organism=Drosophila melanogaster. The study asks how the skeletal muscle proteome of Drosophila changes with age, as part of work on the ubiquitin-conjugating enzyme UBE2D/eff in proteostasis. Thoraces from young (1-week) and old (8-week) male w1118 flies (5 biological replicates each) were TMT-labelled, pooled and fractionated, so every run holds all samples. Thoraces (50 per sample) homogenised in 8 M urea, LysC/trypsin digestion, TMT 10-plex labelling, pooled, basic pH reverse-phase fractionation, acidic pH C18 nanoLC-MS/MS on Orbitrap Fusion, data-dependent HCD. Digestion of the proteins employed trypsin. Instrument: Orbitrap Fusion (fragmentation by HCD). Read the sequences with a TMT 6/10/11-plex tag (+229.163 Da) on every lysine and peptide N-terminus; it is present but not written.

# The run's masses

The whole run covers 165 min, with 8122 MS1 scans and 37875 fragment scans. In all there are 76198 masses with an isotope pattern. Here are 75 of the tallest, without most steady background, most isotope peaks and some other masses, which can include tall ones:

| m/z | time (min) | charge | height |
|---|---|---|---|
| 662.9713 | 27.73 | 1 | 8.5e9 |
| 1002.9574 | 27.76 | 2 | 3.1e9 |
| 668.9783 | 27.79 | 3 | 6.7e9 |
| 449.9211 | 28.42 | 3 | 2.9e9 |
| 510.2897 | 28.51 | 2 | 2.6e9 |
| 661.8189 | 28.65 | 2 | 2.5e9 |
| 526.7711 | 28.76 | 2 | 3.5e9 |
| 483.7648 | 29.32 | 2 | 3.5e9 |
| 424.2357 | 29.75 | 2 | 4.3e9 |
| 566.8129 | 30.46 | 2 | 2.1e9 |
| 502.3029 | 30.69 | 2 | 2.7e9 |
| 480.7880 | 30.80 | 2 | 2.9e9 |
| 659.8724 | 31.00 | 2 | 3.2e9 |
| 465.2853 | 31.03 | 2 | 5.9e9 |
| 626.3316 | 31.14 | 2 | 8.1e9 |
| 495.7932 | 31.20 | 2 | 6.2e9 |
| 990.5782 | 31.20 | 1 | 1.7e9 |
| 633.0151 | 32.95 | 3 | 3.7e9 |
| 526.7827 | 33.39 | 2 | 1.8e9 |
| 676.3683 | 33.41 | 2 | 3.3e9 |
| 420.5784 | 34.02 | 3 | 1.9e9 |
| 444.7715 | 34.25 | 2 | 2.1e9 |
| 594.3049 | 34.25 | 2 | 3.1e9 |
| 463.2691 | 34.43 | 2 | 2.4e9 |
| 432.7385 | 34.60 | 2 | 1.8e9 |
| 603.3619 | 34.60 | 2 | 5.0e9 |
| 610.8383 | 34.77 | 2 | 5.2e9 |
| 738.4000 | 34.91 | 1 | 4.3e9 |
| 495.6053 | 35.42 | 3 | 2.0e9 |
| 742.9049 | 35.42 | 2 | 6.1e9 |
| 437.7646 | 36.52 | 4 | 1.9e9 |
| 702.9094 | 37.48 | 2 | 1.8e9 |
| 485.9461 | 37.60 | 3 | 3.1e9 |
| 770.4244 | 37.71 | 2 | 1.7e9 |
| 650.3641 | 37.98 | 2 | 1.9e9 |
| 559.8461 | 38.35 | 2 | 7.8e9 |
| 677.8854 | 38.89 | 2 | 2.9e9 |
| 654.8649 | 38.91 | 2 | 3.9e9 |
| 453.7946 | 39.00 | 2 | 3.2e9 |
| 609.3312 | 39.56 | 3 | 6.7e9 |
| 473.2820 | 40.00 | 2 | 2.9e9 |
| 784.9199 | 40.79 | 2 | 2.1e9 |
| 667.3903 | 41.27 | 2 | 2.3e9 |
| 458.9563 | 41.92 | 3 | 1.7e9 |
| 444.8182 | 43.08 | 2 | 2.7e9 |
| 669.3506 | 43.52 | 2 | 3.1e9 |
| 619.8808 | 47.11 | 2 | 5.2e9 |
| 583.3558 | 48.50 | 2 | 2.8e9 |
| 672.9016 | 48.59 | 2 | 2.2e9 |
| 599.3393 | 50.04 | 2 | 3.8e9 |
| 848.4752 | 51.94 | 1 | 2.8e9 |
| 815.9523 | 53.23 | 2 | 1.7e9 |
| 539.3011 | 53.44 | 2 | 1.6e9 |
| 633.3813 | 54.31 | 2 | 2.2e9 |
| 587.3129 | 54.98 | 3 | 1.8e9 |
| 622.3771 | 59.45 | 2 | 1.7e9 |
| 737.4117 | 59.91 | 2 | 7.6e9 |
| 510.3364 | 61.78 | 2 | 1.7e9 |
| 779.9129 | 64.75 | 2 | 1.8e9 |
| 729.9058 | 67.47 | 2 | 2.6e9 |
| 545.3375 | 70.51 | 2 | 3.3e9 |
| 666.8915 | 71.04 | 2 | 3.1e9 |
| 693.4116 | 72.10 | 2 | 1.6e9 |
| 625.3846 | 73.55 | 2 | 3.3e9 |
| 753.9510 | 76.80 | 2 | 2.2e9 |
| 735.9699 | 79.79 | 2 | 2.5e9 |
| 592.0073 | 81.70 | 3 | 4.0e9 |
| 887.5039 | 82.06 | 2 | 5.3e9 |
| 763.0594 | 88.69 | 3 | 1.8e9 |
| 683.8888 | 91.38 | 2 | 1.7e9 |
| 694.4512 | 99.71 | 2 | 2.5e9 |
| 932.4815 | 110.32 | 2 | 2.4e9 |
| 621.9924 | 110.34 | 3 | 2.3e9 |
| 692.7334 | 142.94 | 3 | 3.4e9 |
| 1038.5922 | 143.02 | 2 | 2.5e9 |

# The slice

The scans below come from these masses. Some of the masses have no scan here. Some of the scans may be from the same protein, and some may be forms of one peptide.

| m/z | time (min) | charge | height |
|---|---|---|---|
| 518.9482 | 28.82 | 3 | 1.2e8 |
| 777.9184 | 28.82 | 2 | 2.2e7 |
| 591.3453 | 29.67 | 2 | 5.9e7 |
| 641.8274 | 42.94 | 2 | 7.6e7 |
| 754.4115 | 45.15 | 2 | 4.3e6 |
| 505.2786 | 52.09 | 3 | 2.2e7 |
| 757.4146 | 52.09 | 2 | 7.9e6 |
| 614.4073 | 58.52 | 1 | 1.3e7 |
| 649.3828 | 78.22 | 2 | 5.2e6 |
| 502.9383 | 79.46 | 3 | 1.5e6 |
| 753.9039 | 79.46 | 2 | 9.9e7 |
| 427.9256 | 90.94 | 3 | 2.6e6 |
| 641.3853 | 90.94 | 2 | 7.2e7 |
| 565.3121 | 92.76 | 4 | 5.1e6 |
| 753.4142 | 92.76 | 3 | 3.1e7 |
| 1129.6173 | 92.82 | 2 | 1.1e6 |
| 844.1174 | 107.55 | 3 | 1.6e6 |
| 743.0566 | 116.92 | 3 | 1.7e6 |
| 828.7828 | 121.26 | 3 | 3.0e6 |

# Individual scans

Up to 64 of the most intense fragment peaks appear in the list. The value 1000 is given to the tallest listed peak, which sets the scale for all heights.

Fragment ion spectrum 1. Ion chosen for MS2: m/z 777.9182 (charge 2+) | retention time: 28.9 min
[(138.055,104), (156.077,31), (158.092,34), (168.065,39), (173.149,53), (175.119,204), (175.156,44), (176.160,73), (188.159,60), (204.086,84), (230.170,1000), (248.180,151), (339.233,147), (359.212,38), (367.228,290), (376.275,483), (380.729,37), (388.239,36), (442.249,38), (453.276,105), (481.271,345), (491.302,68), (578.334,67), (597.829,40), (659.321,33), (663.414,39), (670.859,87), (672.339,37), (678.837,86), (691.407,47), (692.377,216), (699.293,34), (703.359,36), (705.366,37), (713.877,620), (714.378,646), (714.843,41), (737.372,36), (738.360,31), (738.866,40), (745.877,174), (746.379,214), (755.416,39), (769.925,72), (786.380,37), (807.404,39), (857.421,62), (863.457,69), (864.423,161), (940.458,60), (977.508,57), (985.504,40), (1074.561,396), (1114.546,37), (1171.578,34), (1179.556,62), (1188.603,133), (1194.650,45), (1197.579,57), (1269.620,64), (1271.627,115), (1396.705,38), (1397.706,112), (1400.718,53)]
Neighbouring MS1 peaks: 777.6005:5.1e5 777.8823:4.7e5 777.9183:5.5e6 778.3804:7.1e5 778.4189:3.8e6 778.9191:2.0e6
Interpretation: HNPIGDNSDK (99%)
Protein: Transferrin 2 (Tsf2, Q9VTZ5)
Peak assignments:
230.170	cleaved tag
376.275	y(1)
1074.561	y(8)
481.271	b(2)
367.228	b(1)
692.377	y(4)
864.423	y(6)
339.233	a(1)
1188.603	y(9)
453.276	a(2)
863.457	b(6)
491.302	y(2)
1179.556	b(9)
691.407	b(4)
663.414	a(4)
807.404	y(5)
1171.578	y(9)-NH3

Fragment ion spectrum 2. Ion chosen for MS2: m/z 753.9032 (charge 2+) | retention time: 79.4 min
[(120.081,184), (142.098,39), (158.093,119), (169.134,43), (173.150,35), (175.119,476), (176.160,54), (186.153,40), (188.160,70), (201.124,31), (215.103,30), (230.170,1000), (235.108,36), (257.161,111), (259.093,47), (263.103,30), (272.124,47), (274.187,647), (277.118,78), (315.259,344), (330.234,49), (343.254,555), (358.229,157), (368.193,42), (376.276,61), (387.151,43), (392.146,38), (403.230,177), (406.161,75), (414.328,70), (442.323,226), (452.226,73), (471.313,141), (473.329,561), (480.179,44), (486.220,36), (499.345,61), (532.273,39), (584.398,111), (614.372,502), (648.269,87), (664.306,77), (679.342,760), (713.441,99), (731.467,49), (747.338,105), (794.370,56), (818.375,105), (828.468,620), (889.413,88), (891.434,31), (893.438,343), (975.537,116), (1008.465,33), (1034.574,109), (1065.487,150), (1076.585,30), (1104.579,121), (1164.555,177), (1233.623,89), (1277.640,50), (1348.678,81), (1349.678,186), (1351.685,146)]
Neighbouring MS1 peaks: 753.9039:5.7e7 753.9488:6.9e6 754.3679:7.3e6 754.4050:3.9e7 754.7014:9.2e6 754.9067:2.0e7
Interpretation: LVGDVDFEEVR (99%)
Protein: Bifunctional methylenetetrahydrofolate dehydrogenase/cyclohydrolase, mitochondrial (Nmdmc, Q04448)
Peak assignments:
230.170	cleaved tag
679.342	y(5)
274.187	y(2)
828.468	b(6)
343.254	b(1)
614.372	b(4)
175.119	y(1)
315.259	a(1)
893.438	y(7)
442.323	b(2)
120.081	imm. F
1164.555	y(10)
403.230	y(3)
1065.487	y(9)
1104.579	b(8)
158.093	y(1)-NH3
975.537	b(7)
257.161	y(2)-NH3
713.441	b(5)
1233.623	b(9)
277.118	int(FE)
406.161	int(FEE)
414.328	a(2)
499.345	b(3)
794.370	y(6)
259.093	int(EE)
272.124	int(VGD)
387.151	int(GDVD)
532.273	y(4)
392.146	int(DFE)
235.108	int(DF-CO)
1008.465	y(8)
263.103	int(DF)
215.103	int(DV)
1076.585	a(8)

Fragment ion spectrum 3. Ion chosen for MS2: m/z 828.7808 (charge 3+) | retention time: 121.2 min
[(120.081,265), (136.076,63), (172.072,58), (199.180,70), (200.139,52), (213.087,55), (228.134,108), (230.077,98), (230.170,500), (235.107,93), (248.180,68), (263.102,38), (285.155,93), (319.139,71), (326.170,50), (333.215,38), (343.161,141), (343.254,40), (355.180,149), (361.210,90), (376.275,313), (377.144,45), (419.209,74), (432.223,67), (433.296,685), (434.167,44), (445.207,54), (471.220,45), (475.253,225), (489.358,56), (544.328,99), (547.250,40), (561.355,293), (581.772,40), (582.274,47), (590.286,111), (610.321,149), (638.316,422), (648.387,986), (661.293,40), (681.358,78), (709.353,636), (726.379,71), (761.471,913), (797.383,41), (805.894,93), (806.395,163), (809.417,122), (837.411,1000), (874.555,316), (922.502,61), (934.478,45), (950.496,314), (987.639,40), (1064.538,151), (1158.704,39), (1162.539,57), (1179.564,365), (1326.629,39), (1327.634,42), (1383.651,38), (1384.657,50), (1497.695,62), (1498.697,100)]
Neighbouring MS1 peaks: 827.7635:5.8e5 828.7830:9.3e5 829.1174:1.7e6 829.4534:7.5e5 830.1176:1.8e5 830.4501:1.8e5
Interpretation: MNYAQLNDFGNLIISQGK (99%)
Protein: a variant or close relative of Protein argonaute-2 (AGO2, Q9VUQ5)
Peak assignments:
837.411	b(5)
648.387	y(4)
761.471	y(5)
433.296	y(2)
709.353	b(4)
230.170	cleaved tag
638.316	b(3)
1179.564	b(8)
874.555	y(6)
950.496	b(6)
376.275	y(1)
561.355	y(3)
120.081	imm. F
475.253	b(2)
1064.538	b(7)
610.321	a(3)
343.161	int(LND)
809.417	a(5)
228.134	int(LN)
1498.697	b(11) iso1
544.328	y(3)-NH3
230.077	int(ND)
235.107	int(YA)
285.155	int(GNL)
361.210	b(1)
681.358	a(4)
319.139	int(FGN)
432.223	int(FGNL)
136.076	imm. Y
1497.695	b(11)
922.502	a(6)
172.072	int(GN)
1162.539	b(8)-NH3
200.139	int(LN-CO)
1384.657	b(10) iso1
471.220	int(QLND)
377.144	int(NDF)
434.167	int(NDFG)
1327.634	b(9) iso1
987.639	y(7)
1326.629	b(9)
1158.704	y(9)
1383.651	b(10)
333.215	a(1)
263.102	int(DF)

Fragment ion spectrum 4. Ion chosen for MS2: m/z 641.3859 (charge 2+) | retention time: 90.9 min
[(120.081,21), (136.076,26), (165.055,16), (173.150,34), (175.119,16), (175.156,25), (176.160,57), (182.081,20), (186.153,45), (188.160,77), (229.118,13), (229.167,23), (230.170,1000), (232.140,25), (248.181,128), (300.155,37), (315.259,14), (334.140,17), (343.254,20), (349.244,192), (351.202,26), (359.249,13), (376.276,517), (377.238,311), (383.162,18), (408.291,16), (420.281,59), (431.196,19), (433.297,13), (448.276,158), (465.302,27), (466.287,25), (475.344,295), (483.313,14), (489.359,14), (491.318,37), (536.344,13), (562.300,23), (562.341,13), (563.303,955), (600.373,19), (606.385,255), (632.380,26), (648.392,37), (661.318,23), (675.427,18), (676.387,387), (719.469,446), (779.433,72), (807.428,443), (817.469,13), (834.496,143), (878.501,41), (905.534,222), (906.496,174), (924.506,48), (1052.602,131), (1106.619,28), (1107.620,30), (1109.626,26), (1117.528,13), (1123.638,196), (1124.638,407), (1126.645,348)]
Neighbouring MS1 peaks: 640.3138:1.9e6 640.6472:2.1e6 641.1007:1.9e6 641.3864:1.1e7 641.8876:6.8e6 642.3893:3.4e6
Interpretation: FADLMVK (99%)
Protein: Glycine--tRNA ligase (GlyRS, Q9VUK8)
Peak assignments:
230.170	cleaved tag
563.303	b(3)
376.276	y(1)
719.469	y(4)
807.428	b(5)
676.387	b(4)
377.238	b(1)
475.344	y(2)
606.385	y(3)
905.534	y(6)
349.244	a(1)
906.496	b(6)
448.276	b(2)
834.496	y(5)
779.433	a(5)
420.281	a(2)
878.501	a(6)
300.155	int(ADL)
648.392	a(4)
632.380	precursor-H2O++
120.081	imm. F
431.196	int(ADLM)
359.249	y(1)-NH3
229.118	int(DL)
817.469	y(5)-NH3

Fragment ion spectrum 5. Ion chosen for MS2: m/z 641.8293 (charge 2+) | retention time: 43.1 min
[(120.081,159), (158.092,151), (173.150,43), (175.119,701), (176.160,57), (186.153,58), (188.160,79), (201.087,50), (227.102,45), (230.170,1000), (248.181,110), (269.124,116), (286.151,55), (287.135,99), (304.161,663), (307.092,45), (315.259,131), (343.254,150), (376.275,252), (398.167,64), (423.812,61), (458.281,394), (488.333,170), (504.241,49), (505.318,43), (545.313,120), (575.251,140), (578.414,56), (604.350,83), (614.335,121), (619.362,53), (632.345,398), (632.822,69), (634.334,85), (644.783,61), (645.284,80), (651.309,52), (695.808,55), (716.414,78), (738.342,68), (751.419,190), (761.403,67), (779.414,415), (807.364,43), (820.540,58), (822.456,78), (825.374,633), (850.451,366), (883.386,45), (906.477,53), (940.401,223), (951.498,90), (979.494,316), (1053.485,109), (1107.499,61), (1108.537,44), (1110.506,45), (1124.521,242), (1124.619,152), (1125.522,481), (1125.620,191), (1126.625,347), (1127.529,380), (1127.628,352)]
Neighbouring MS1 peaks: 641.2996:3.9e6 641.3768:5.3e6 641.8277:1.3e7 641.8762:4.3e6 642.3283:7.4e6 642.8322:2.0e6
Interpretation: LDSSFAEER (99%)
Protein: Transferrin 2 (Tsf2, Q9VTZ5)
Peak assignments:
230.170	cleaved tag
175.119	y(1)
304.161	y(2)
825.374	y(7)
779.414	b(5)
632.345	b(4)
458.281	b(2)
850.451	b(6)
979.494	b(7)
940.401	y(8)
751.419	a(5)
120.081	imm. F
158.092	y(1)-NH3
343.254	b(1)
315.259	a(1)
614.335	b(4)-H2O
545.313	b(3)
287.135	y(2)-NH3
951.498	a(7)
604.350	a(4)
822.456	a(6)
632.822	precursor-H2O++
738.342	y(6)
761.403	b(5)-H2O
286.151	y(2)-H2O
651.309	y(5)
201.087	int(AE)
504.241	y(4)
1108.537	b(8)
807.364	y(7)-H2O

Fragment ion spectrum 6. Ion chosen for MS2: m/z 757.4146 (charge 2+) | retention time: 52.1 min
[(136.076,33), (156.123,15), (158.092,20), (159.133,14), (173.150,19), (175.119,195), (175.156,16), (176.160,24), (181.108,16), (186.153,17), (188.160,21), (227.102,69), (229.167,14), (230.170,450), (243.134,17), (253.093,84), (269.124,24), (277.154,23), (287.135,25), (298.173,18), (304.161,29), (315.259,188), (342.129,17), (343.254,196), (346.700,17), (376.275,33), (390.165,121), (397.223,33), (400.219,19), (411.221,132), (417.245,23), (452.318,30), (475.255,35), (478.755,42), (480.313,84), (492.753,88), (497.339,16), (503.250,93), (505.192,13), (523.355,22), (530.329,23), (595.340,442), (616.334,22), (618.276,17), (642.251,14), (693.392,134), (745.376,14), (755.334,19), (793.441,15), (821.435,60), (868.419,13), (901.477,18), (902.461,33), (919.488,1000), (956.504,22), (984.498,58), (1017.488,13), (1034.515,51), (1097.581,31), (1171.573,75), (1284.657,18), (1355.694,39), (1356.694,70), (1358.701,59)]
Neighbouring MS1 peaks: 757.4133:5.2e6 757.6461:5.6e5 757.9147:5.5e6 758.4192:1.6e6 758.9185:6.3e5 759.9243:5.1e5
Interpretation: IHDPEYLIER (99%)
Protein: Aspartate--tRNA ligase, cytoplasmic (AspRS, Q9XYM1)
Peak assignments:
919.488	y(7)
230.170	cleaved tag
595.340	b(3)
343.254	b(1)
175.119	y(1)
315.259	a(1)
693.392	y(5)
411.221	b(5)++
390.165	int(PEY)
503.250	int(PEYL)
492.753	b(6)++
480.313	b(2)
253.093	int(HD)
1171.573	y(9)
227.102	int(PE)
821.435	b(5)
984.498	b(6)
1034.515	y(8)
136.076	imm. Y
902.461	y(7)-NH3
1097.581	b(7)
452.318	a(2)
304.161	y(2)
287.135	y(2)-NH3
417.245	y(3)
277.154	int(YL)
530.329	y(4)
616.334	int(PEYLI)
956.504	a(6)
158.092	y(1)-NH3
400.219	y(3)-NH3
901.477	y(7)-H2O
243.134	int(IE)
342.129	int(DPE)
793.441	a(5)
745.376	int(PEYLIE)
1017.488	y(8)-NH3
505.192	int(DPEY)

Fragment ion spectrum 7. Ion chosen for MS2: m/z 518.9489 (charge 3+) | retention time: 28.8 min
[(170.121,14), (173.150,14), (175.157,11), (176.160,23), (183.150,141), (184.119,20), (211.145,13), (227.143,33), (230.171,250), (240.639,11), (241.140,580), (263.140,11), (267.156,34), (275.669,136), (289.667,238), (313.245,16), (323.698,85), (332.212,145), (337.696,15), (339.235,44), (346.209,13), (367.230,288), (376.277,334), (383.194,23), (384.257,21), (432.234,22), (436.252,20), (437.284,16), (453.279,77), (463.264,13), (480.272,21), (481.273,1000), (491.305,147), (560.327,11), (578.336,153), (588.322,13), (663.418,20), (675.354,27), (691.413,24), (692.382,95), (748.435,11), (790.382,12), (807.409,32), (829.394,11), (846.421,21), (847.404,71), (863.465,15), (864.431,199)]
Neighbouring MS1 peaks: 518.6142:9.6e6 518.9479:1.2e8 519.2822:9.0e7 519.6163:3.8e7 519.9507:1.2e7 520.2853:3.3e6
The same neutral mass as scan 1, in a different charge state and at about the same time. The peaks in common include that scan's b(2), b(4), b(6), y(1), y(2), y(4), y(5) and y(6).
Interpretation: HNPIGDNSDK (99%)
Protein: Transferrin 2 (Tsf2, Q9VTZ5)
Peak assignments:
481.273	b(2)
241.140	b(2)++
376.277	y(1)
367.230	b(1)
230.171	cleaved tag
289.667	b(3)++
864.431	y(6)
491.305	y(2)
183.150	int(PI-CO)
692.382	y(4)
453.279	a(2)
847.404	y(6)-NH3
339.235	a(1)
807.409	y(5)
675.354	y(4)-NH3
691.413	b(4)
383.194	int(PIGD)
432.234	b(6)++
663.418	a(4)
184.119	b(1)++
337.696	b(4)-NH3++
863.465	b(6)
211.145	int(PI)
463.264	b(2)-H2O
346.209	b(4)++
790.382	y(5)-NH3
560.327	y(3)-H2O
748.435	b(5)

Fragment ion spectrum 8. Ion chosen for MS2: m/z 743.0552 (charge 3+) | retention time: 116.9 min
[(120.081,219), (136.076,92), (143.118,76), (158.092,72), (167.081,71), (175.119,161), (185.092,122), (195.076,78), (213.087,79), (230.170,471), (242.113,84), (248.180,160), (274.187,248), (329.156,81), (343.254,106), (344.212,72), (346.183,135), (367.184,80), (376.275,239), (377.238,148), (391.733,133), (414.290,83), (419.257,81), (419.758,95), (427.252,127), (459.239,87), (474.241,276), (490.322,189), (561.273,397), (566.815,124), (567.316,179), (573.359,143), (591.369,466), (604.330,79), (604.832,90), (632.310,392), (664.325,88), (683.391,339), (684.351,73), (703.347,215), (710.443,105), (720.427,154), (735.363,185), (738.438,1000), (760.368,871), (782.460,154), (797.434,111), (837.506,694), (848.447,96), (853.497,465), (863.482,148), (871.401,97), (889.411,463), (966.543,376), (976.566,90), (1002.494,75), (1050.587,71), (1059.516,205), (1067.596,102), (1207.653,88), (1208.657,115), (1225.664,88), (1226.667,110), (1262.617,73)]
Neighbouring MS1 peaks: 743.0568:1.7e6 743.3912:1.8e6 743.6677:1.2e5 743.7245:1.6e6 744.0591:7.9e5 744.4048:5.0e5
Interpretation: FLTFVETTGLEGAASGAGGGR (99%)
Protein: Uncharacterized protein, isoform C (CG14318, A0A0B4K6L3)
Peak assignments:
738.438	b(4)
760.368	y(10)
837.506	b(5)
230.170	cleaved tag
591.369	b(3)
889.411	y(11)
561.273	y(7)
632.310	y(8)
966.543	b(6)
474.241	y(6)
120.081	imm. F
703.347	y(9)
1059.516	y(13)
490.322	b(2)
175.119	y(1)
720.427	b(4)-H2O
377.238	b(1)
573.359	b(3)-H2O
346.183	y(4)
1208.657	b(9)-H2O iso1
1226.667	b(9) iso1
710.443	a(4)
1067.596	b(7)
871.401	y(11)-H2O
1225.664	b(9)
1207.653	b(9)-H2O
329.156	y(4)-NH3
1002.494	y(12)
158.092	y(1)-NH3

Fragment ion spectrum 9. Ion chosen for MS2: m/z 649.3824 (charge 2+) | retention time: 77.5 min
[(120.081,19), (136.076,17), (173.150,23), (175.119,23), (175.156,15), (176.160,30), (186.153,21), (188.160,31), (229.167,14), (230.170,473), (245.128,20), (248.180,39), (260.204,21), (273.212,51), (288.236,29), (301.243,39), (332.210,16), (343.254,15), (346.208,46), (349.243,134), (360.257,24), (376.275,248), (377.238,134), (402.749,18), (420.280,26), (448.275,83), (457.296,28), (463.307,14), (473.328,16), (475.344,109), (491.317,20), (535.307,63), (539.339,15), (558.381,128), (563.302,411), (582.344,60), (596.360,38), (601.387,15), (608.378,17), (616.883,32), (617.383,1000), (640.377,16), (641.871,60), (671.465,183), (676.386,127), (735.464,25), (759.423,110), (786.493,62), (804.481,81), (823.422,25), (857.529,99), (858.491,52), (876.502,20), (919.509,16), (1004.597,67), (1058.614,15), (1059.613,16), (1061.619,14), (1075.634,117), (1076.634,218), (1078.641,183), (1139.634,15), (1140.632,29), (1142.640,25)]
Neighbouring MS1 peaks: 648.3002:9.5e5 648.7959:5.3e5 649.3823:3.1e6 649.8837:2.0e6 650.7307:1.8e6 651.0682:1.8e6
Compared with scan 4, this peptide measures about 15.99 Da heavier. Recurring here: scan 4's b(1), b(2), b(3), b(4), y(1) and y(2). Moved by the same mass: scan 4's b(5) to 823.422, y(4) to 735.464.
Interpretation: FADLM[+15.9949]VK (99%)
Protein: Glycine--tRNA ligase (GlyRS, Q9VUK8)
Peak assignments:
617.383	precursor-CH4SO++
230.170	cleaved tag
563.302	b(3)
376.275	y(1)
671.465	y(4)-CH4SO
349.243	a(1)
377.238	b(1)
558.381	y(3)-CH4SO
676.386	b(4)
759.423	b(5)-CH4SO
475.344	y(2)
857.529	y(6)-CH4SO
448.275	b(2)
535.307	a(3)
786.493	y(5)-CH4SO
858.491	b(6)-CH4SO
420.280	a(2)
823.422	b(5)
735.464	y(4)
120.081	imm. F
640.377	precursor-H2O++

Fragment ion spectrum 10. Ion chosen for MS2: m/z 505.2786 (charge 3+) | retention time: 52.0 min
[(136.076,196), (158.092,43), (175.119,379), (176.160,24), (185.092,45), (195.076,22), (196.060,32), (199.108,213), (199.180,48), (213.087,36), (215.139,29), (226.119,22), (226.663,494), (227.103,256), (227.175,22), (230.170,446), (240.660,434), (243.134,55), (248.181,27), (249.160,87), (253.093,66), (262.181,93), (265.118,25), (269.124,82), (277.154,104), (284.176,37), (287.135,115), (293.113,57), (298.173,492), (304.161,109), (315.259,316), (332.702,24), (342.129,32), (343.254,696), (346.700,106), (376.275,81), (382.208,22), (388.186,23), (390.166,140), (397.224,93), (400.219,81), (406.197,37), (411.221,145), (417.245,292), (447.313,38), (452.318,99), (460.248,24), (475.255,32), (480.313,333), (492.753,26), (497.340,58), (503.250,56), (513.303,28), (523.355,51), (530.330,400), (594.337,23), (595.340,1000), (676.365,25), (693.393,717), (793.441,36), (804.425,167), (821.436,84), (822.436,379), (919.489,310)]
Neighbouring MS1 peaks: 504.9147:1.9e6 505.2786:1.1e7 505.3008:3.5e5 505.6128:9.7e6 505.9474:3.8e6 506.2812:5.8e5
Same neutral mass as scan 6, at another charge and at about the same time. The peaks in common include scan 6's b(5)++, b(6)++, y(1), y(2), y(3), y(4), y(5) and y(7).
Interpretation: IHDPEYLIER (99%)
Protein: Aspartate--tRNA ligase, cytoplasmic (AspRS, Q9XYM1)
Peak assignments:
595.340	b(3)
693.393	y(5)
343.254	b(1)
298.173	b(3)++
230.170	cleaved tag
240.660	b(2)++
530.330	y(4)
175.119	y(1)
822.436	y(6)
480.313	b(2)
315.259	a(1)
919.489	y(7)
417.245	y(3)
227.103	int(PE)
199.108	int(PE-CO)
136.076	imm. Y
804.425	y(6)-H2O
411.221	b(5)++
390.166	int(PEY)
287.135	y(2)-NH3
304.161	y(2)
346.700	b(4)++
277.154	int(YL)
452.318	a(2)
249.160	int(YL-CO)
821.436	b(5)
400.219	y(3)-NH3
253.093	int(HD)
293.113	int(EY)
503.250	int(PEYL)
243.134	int(IE)
199.180	int(LI-CO)
185.092	int(DP-CO)
158.092	y(1)-NH3
406.197	int(EYL)
793.441	a(5)
213.087	int(DP)
342.129	int(DPE)
215.139	int(IE-CO)
513.303	y(4)-NH3
492.753	b(6)++
265.118	int(EY-CO)
676.365	y(5)-NH3
460.248	y(7)++
388.186	int(EYL-H2O)
227.175	int(LI)

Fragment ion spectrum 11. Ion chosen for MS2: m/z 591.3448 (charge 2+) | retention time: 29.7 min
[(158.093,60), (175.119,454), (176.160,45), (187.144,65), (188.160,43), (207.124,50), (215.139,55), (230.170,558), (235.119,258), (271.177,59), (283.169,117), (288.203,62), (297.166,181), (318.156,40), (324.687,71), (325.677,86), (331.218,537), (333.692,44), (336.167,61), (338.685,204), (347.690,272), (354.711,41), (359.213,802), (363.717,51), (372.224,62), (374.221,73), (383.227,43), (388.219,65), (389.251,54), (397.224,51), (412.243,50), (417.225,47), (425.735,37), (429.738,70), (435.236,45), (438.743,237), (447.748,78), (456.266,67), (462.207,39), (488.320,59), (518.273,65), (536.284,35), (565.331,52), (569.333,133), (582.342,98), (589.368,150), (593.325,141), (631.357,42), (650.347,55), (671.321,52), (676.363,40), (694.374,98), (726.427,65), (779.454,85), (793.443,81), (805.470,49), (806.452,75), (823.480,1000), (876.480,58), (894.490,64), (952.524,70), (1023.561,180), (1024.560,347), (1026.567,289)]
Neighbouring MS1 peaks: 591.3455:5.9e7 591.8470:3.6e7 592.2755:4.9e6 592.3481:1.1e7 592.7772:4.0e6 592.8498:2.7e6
Interpretation: EPHTVTLR (99%)
Protein: Glycine--tRNA ligase (GlyRS, Q9VUK8)
Peak assignments:
823.480	y(7)
359.213	b(1)
230.170	cleaved tag
331.218	a(1)
175.119	y(1)
347.690	b(4)++
235.119	int(PH)
438.743	b(6)-H2O++
338.685	b(4)-H2O++
589.368	y(5)
593.325	b(3)
582.342	precursor-H2O++
694.374	b(4)
793.443	b(5)
447.748	b(6)++
806.452	y(7)-NH3
456.266	b(2)
726.427	y(6)
187.144	int(TL-CO)
388.219	b(5)-H2O++
894.490	b(6)
288.203	y(2)
372.224	y(3)-NH3
336.167	int(PHT)
158.093	y(1)-NH3
271.177	y(2)-NH3
488.320	y(4)
876.480	b(6)-H2O
215.139	int(TL)
389.251	y(3)
565.331	a(3)
397.224	b(5)++
363.717	y(6)++
412.243	y(7)++
207.124	int(PH-CO)
805.470	y(7)-H2O
435.236	int(PHTV)
354.711	y(6)-H2O++
676.363	b(4)-H2O
318.156	int(PHT-H2O)
536.284	int(PHTVT)

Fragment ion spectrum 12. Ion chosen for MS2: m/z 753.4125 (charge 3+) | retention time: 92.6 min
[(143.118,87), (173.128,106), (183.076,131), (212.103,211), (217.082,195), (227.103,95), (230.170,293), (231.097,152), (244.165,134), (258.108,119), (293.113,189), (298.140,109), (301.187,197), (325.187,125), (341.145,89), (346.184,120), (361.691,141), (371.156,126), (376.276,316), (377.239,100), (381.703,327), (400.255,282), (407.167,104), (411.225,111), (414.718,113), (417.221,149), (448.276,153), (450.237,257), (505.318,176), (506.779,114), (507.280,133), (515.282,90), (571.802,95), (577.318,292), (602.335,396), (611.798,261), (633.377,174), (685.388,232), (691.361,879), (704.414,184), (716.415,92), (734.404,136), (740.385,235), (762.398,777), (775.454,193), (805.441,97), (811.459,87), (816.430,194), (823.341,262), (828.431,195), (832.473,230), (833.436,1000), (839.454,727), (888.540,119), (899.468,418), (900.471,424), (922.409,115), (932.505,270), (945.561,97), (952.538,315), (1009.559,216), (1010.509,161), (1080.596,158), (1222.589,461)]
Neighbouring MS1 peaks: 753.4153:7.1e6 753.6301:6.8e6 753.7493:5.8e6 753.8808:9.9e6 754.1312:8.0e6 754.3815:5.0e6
Interpretation: EATAPEAIEAITGAAQEK (98%)
Protein: Mitochondrial inner membrane protease ATP23 (Dmel\CG5131, Q9VJD0)
Peak assignments:
900.471	b(7) iso1
899.468	b(7)
602.335	b(4)
376.276	y(1)
230.170	cleaved tag
832.473	y(6)
828.431	b(6)
775.454	y(5)
704.414	y(4)
505.318	y(2)
633.377	y(3)

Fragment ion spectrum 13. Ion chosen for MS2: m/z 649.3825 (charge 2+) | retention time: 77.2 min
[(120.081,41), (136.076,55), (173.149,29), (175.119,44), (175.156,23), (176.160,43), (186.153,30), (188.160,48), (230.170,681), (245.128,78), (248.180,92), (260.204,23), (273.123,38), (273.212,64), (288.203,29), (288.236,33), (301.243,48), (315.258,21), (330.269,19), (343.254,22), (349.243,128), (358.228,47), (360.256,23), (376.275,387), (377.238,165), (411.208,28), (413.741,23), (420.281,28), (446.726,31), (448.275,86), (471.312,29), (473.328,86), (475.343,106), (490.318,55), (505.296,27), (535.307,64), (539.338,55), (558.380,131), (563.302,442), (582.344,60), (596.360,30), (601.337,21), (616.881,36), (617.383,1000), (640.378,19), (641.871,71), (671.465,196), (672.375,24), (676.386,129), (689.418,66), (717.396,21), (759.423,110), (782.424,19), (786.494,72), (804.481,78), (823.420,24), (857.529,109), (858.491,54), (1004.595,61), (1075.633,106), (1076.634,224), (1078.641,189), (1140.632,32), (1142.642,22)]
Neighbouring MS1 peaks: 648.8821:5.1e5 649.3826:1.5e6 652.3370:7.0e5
The same precursor as scan 9 and at about the same time. Recurring here: scan 9's b(1), b(2), b(3), b(4), b(5), y(1) and y(2).
Interpretation: FADLM[+15.9949]VK (99%)
Protein: Glycine--tRNA ligase (GlyRS, Q9VUK8)
Peak assignments:
617.383	precursor-CH4SO++
230.170	cleaved tag
563.302	b(3)
376.275	y(1)
671.465	y(4)-CH4SO
377.238	b(1)
558.380	y(3)-CH4SO
676.386	b(4)
349.243	a(1)
759.423	b(5)-CH4SO
857.529	y(6)-CH4SO
475.343	y(2)
448.275	b(2)
786.494	y(5)-CH4SO
535.307	a(3)
858.491	b(6)-CH4SO
120.081	imm. F
420.281	a(2)
823.420	b(5)
640.378	precursor-H2O++

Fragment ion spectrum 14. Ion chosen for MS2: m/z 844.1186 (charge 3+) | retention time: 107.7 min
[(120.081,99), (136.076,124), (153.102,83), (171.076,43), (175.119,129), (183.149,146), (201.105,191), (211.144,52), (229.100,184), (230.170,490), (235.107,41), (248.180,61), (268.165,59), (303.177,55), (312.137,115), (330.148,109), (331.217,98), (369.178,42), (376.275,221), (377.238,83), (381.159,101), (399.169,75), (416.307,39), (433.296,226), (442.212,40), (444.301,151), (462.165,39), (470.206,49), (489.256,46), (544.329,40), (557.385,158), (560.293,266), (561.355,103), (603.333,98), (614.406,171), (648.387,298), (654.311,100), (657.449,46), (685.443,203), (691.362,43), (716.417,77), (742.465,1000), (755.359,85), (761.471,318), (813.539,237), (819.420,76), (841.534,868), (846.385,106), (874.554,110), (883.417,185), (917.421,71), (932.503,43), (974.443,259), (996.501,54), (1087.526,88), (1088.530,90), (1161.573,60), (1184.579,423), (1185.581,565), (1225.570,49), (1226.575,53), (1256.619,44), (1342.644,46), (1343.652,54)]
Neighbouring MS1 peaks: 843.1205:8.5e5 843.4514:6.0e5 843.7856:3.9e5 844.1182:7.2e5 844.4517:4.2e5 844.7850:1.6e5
Interpretation: M[+15.9949]NYTQLNDFGNLIISQGK (99%)
Protein: Protein argonaute-2 (AGO2, Q9VUQ5)
Peak assignments:
230.170	cleaved tag
761.471	y(5)
648.387	y(4)
433.296	y(2)
376.275	y(1)
883.417	b(5)
136.076	imm. Y
874.554	y(6)
561.355	y(3)
654.311	b(3)
120.081	imm. F
755.359	b(4)
819.420	b(5)-CH4SO
1161.573	b(8)-CH4SO
996.501	b(6)
1226.575	b(8) iso1
1225.570	b(8)
691.362	b(4)-CH4SO
932.503	b(6)-CH4SO
544.329	y(3)-NH3

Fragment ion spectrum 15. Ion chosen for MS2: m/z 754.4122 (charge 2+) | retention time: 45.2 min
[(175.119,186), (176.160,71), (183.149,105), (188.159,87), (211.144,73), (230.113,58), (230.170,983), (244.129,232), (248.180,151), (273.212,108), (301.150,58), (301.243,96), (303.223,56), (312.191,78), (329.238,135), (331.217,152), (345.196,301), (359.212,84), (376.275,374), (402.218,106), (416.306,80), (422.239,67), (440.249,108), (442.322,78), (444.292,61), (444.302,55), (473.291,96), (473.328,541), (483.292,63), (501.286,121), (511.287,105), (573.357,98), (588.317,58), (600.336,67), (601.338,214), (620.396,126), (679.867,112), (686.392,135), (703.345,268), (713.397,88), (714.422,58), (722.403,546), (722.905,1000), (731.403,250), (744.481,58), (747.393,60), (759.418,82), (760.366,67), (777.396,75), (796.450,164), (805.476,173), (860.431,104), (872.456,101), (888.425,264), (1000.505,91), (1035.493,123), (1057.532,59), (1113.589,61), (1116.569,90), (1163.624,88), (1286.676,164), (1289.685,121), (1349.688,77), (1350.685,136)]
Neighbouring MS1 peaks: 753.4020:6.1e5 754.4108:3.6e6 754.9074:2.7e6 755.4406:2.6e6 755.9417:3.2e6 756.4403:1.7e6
Interpretation: DGVSDGQFPK (99%)
Protein: Protein argonaute-2 (AGO2, Q9VUQ5)
Peak assignments:
230.170	cleaved tag
473.328	y(2)
376.275	y(1)
345.196	b(1)
703.345	b(5)
888.425	b(7)
244.129	int(GVS)
805.476	y(5)
620.396	y(3)
1035.493	b(8)
501.286	b(3)
402.218	b(2)
860.431	a(7)
473.291	a(3)
1163.624	y(9)
760.366	b(6)
588.317	b(4)

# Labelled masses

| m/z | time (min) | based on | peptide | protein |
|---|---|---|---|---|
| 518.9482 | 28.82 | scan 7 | HNPIGDNSDK | Tsf2 |
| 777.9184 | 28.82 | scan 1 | HNPIGDNSDK | Tsf2 |
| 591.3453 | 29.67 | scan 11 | EPHTVTLR | GlyRS |
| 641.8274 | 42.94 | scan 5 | LDSSFAEER | Tsf2 |
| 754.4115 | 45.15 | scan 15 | DGVSDGQFPK | AGO2 |
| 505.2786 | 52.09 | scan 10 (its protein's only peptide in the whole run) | IHDPEYLIER | AspRS (rests on one peptide) |
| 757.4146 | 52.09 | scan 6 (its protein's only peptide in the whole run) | IHDPEYLIER | AspRS (rests on one peptide) |
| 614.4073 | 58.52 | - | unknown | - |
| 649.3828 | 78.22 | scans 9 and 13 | FADLM[+15.9949]VK | GlyRS |
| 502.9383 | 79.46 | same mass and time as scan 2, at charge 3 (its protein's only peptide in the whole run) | LVGDVDFEEVR | Nmdmc (rests on one peptide) |
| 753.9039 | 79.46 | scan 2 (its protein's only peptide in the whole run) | LVGDVDFEEVR | Nmdmc (rests on one peptide) |
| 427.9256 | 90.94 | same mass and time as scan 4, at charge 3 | FADLMVK | GlyRS |
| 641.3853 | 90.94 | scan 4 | FADLMVK | GlyRS |
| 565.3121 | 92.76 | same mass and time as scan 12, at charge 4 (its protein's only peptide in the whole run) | EATAPEAIEAITGAAQEK | Mitochondrial inner membrane protease ATP23 (Q9VJD0) (rests on one peptide) |
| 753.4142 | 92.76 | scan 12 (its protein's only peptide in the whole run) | EATAPEAIEAITGAAQEK | Mitochondrial inner membrane protease ATP23 (Q9VJD0) (rests on one peptide) |
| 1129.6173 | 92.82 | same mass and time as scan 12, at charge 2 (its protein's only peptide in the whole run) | EATAPEAIEAITGAAQEK | Mitochondrial inner membrane protease ATP23 (Q9VJD0) (rests on one peptide) |
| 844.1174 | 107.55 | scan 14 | M[+15.9949]NYTQLNDFGNLIISQGK | AGO2 |
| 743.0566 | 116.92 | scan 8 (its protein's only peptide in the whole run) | FLTFVETTGLEGAASGAGGGR | Uncharacterized protein, isoform C (A0A0B4K6L3) (rests on one peptide) |
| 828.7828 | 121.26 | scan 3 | MNYAQLNDFGNLIISQGK | a variant or close relative of AGO2 |

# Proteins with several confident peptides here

- Scans 1, 5 and 7: 2 peptides of Transferrin 2 (Tsf2, Q9VTZ5). These scans cover residues 199-208 and 373-381 of its 819 residues.
- Scans 3, 14 and 15: 3 peptides of Protein argonaute-2 (AGO2, Q9VUQ5) or of its close relatives.
- Scans 4, 9, 11 and 13: 2 peptides of Glycine--tRNA ligase (GlyRS, Q9VUK8). These scans cover residues 230-236 and 712-719 of its 765 residues.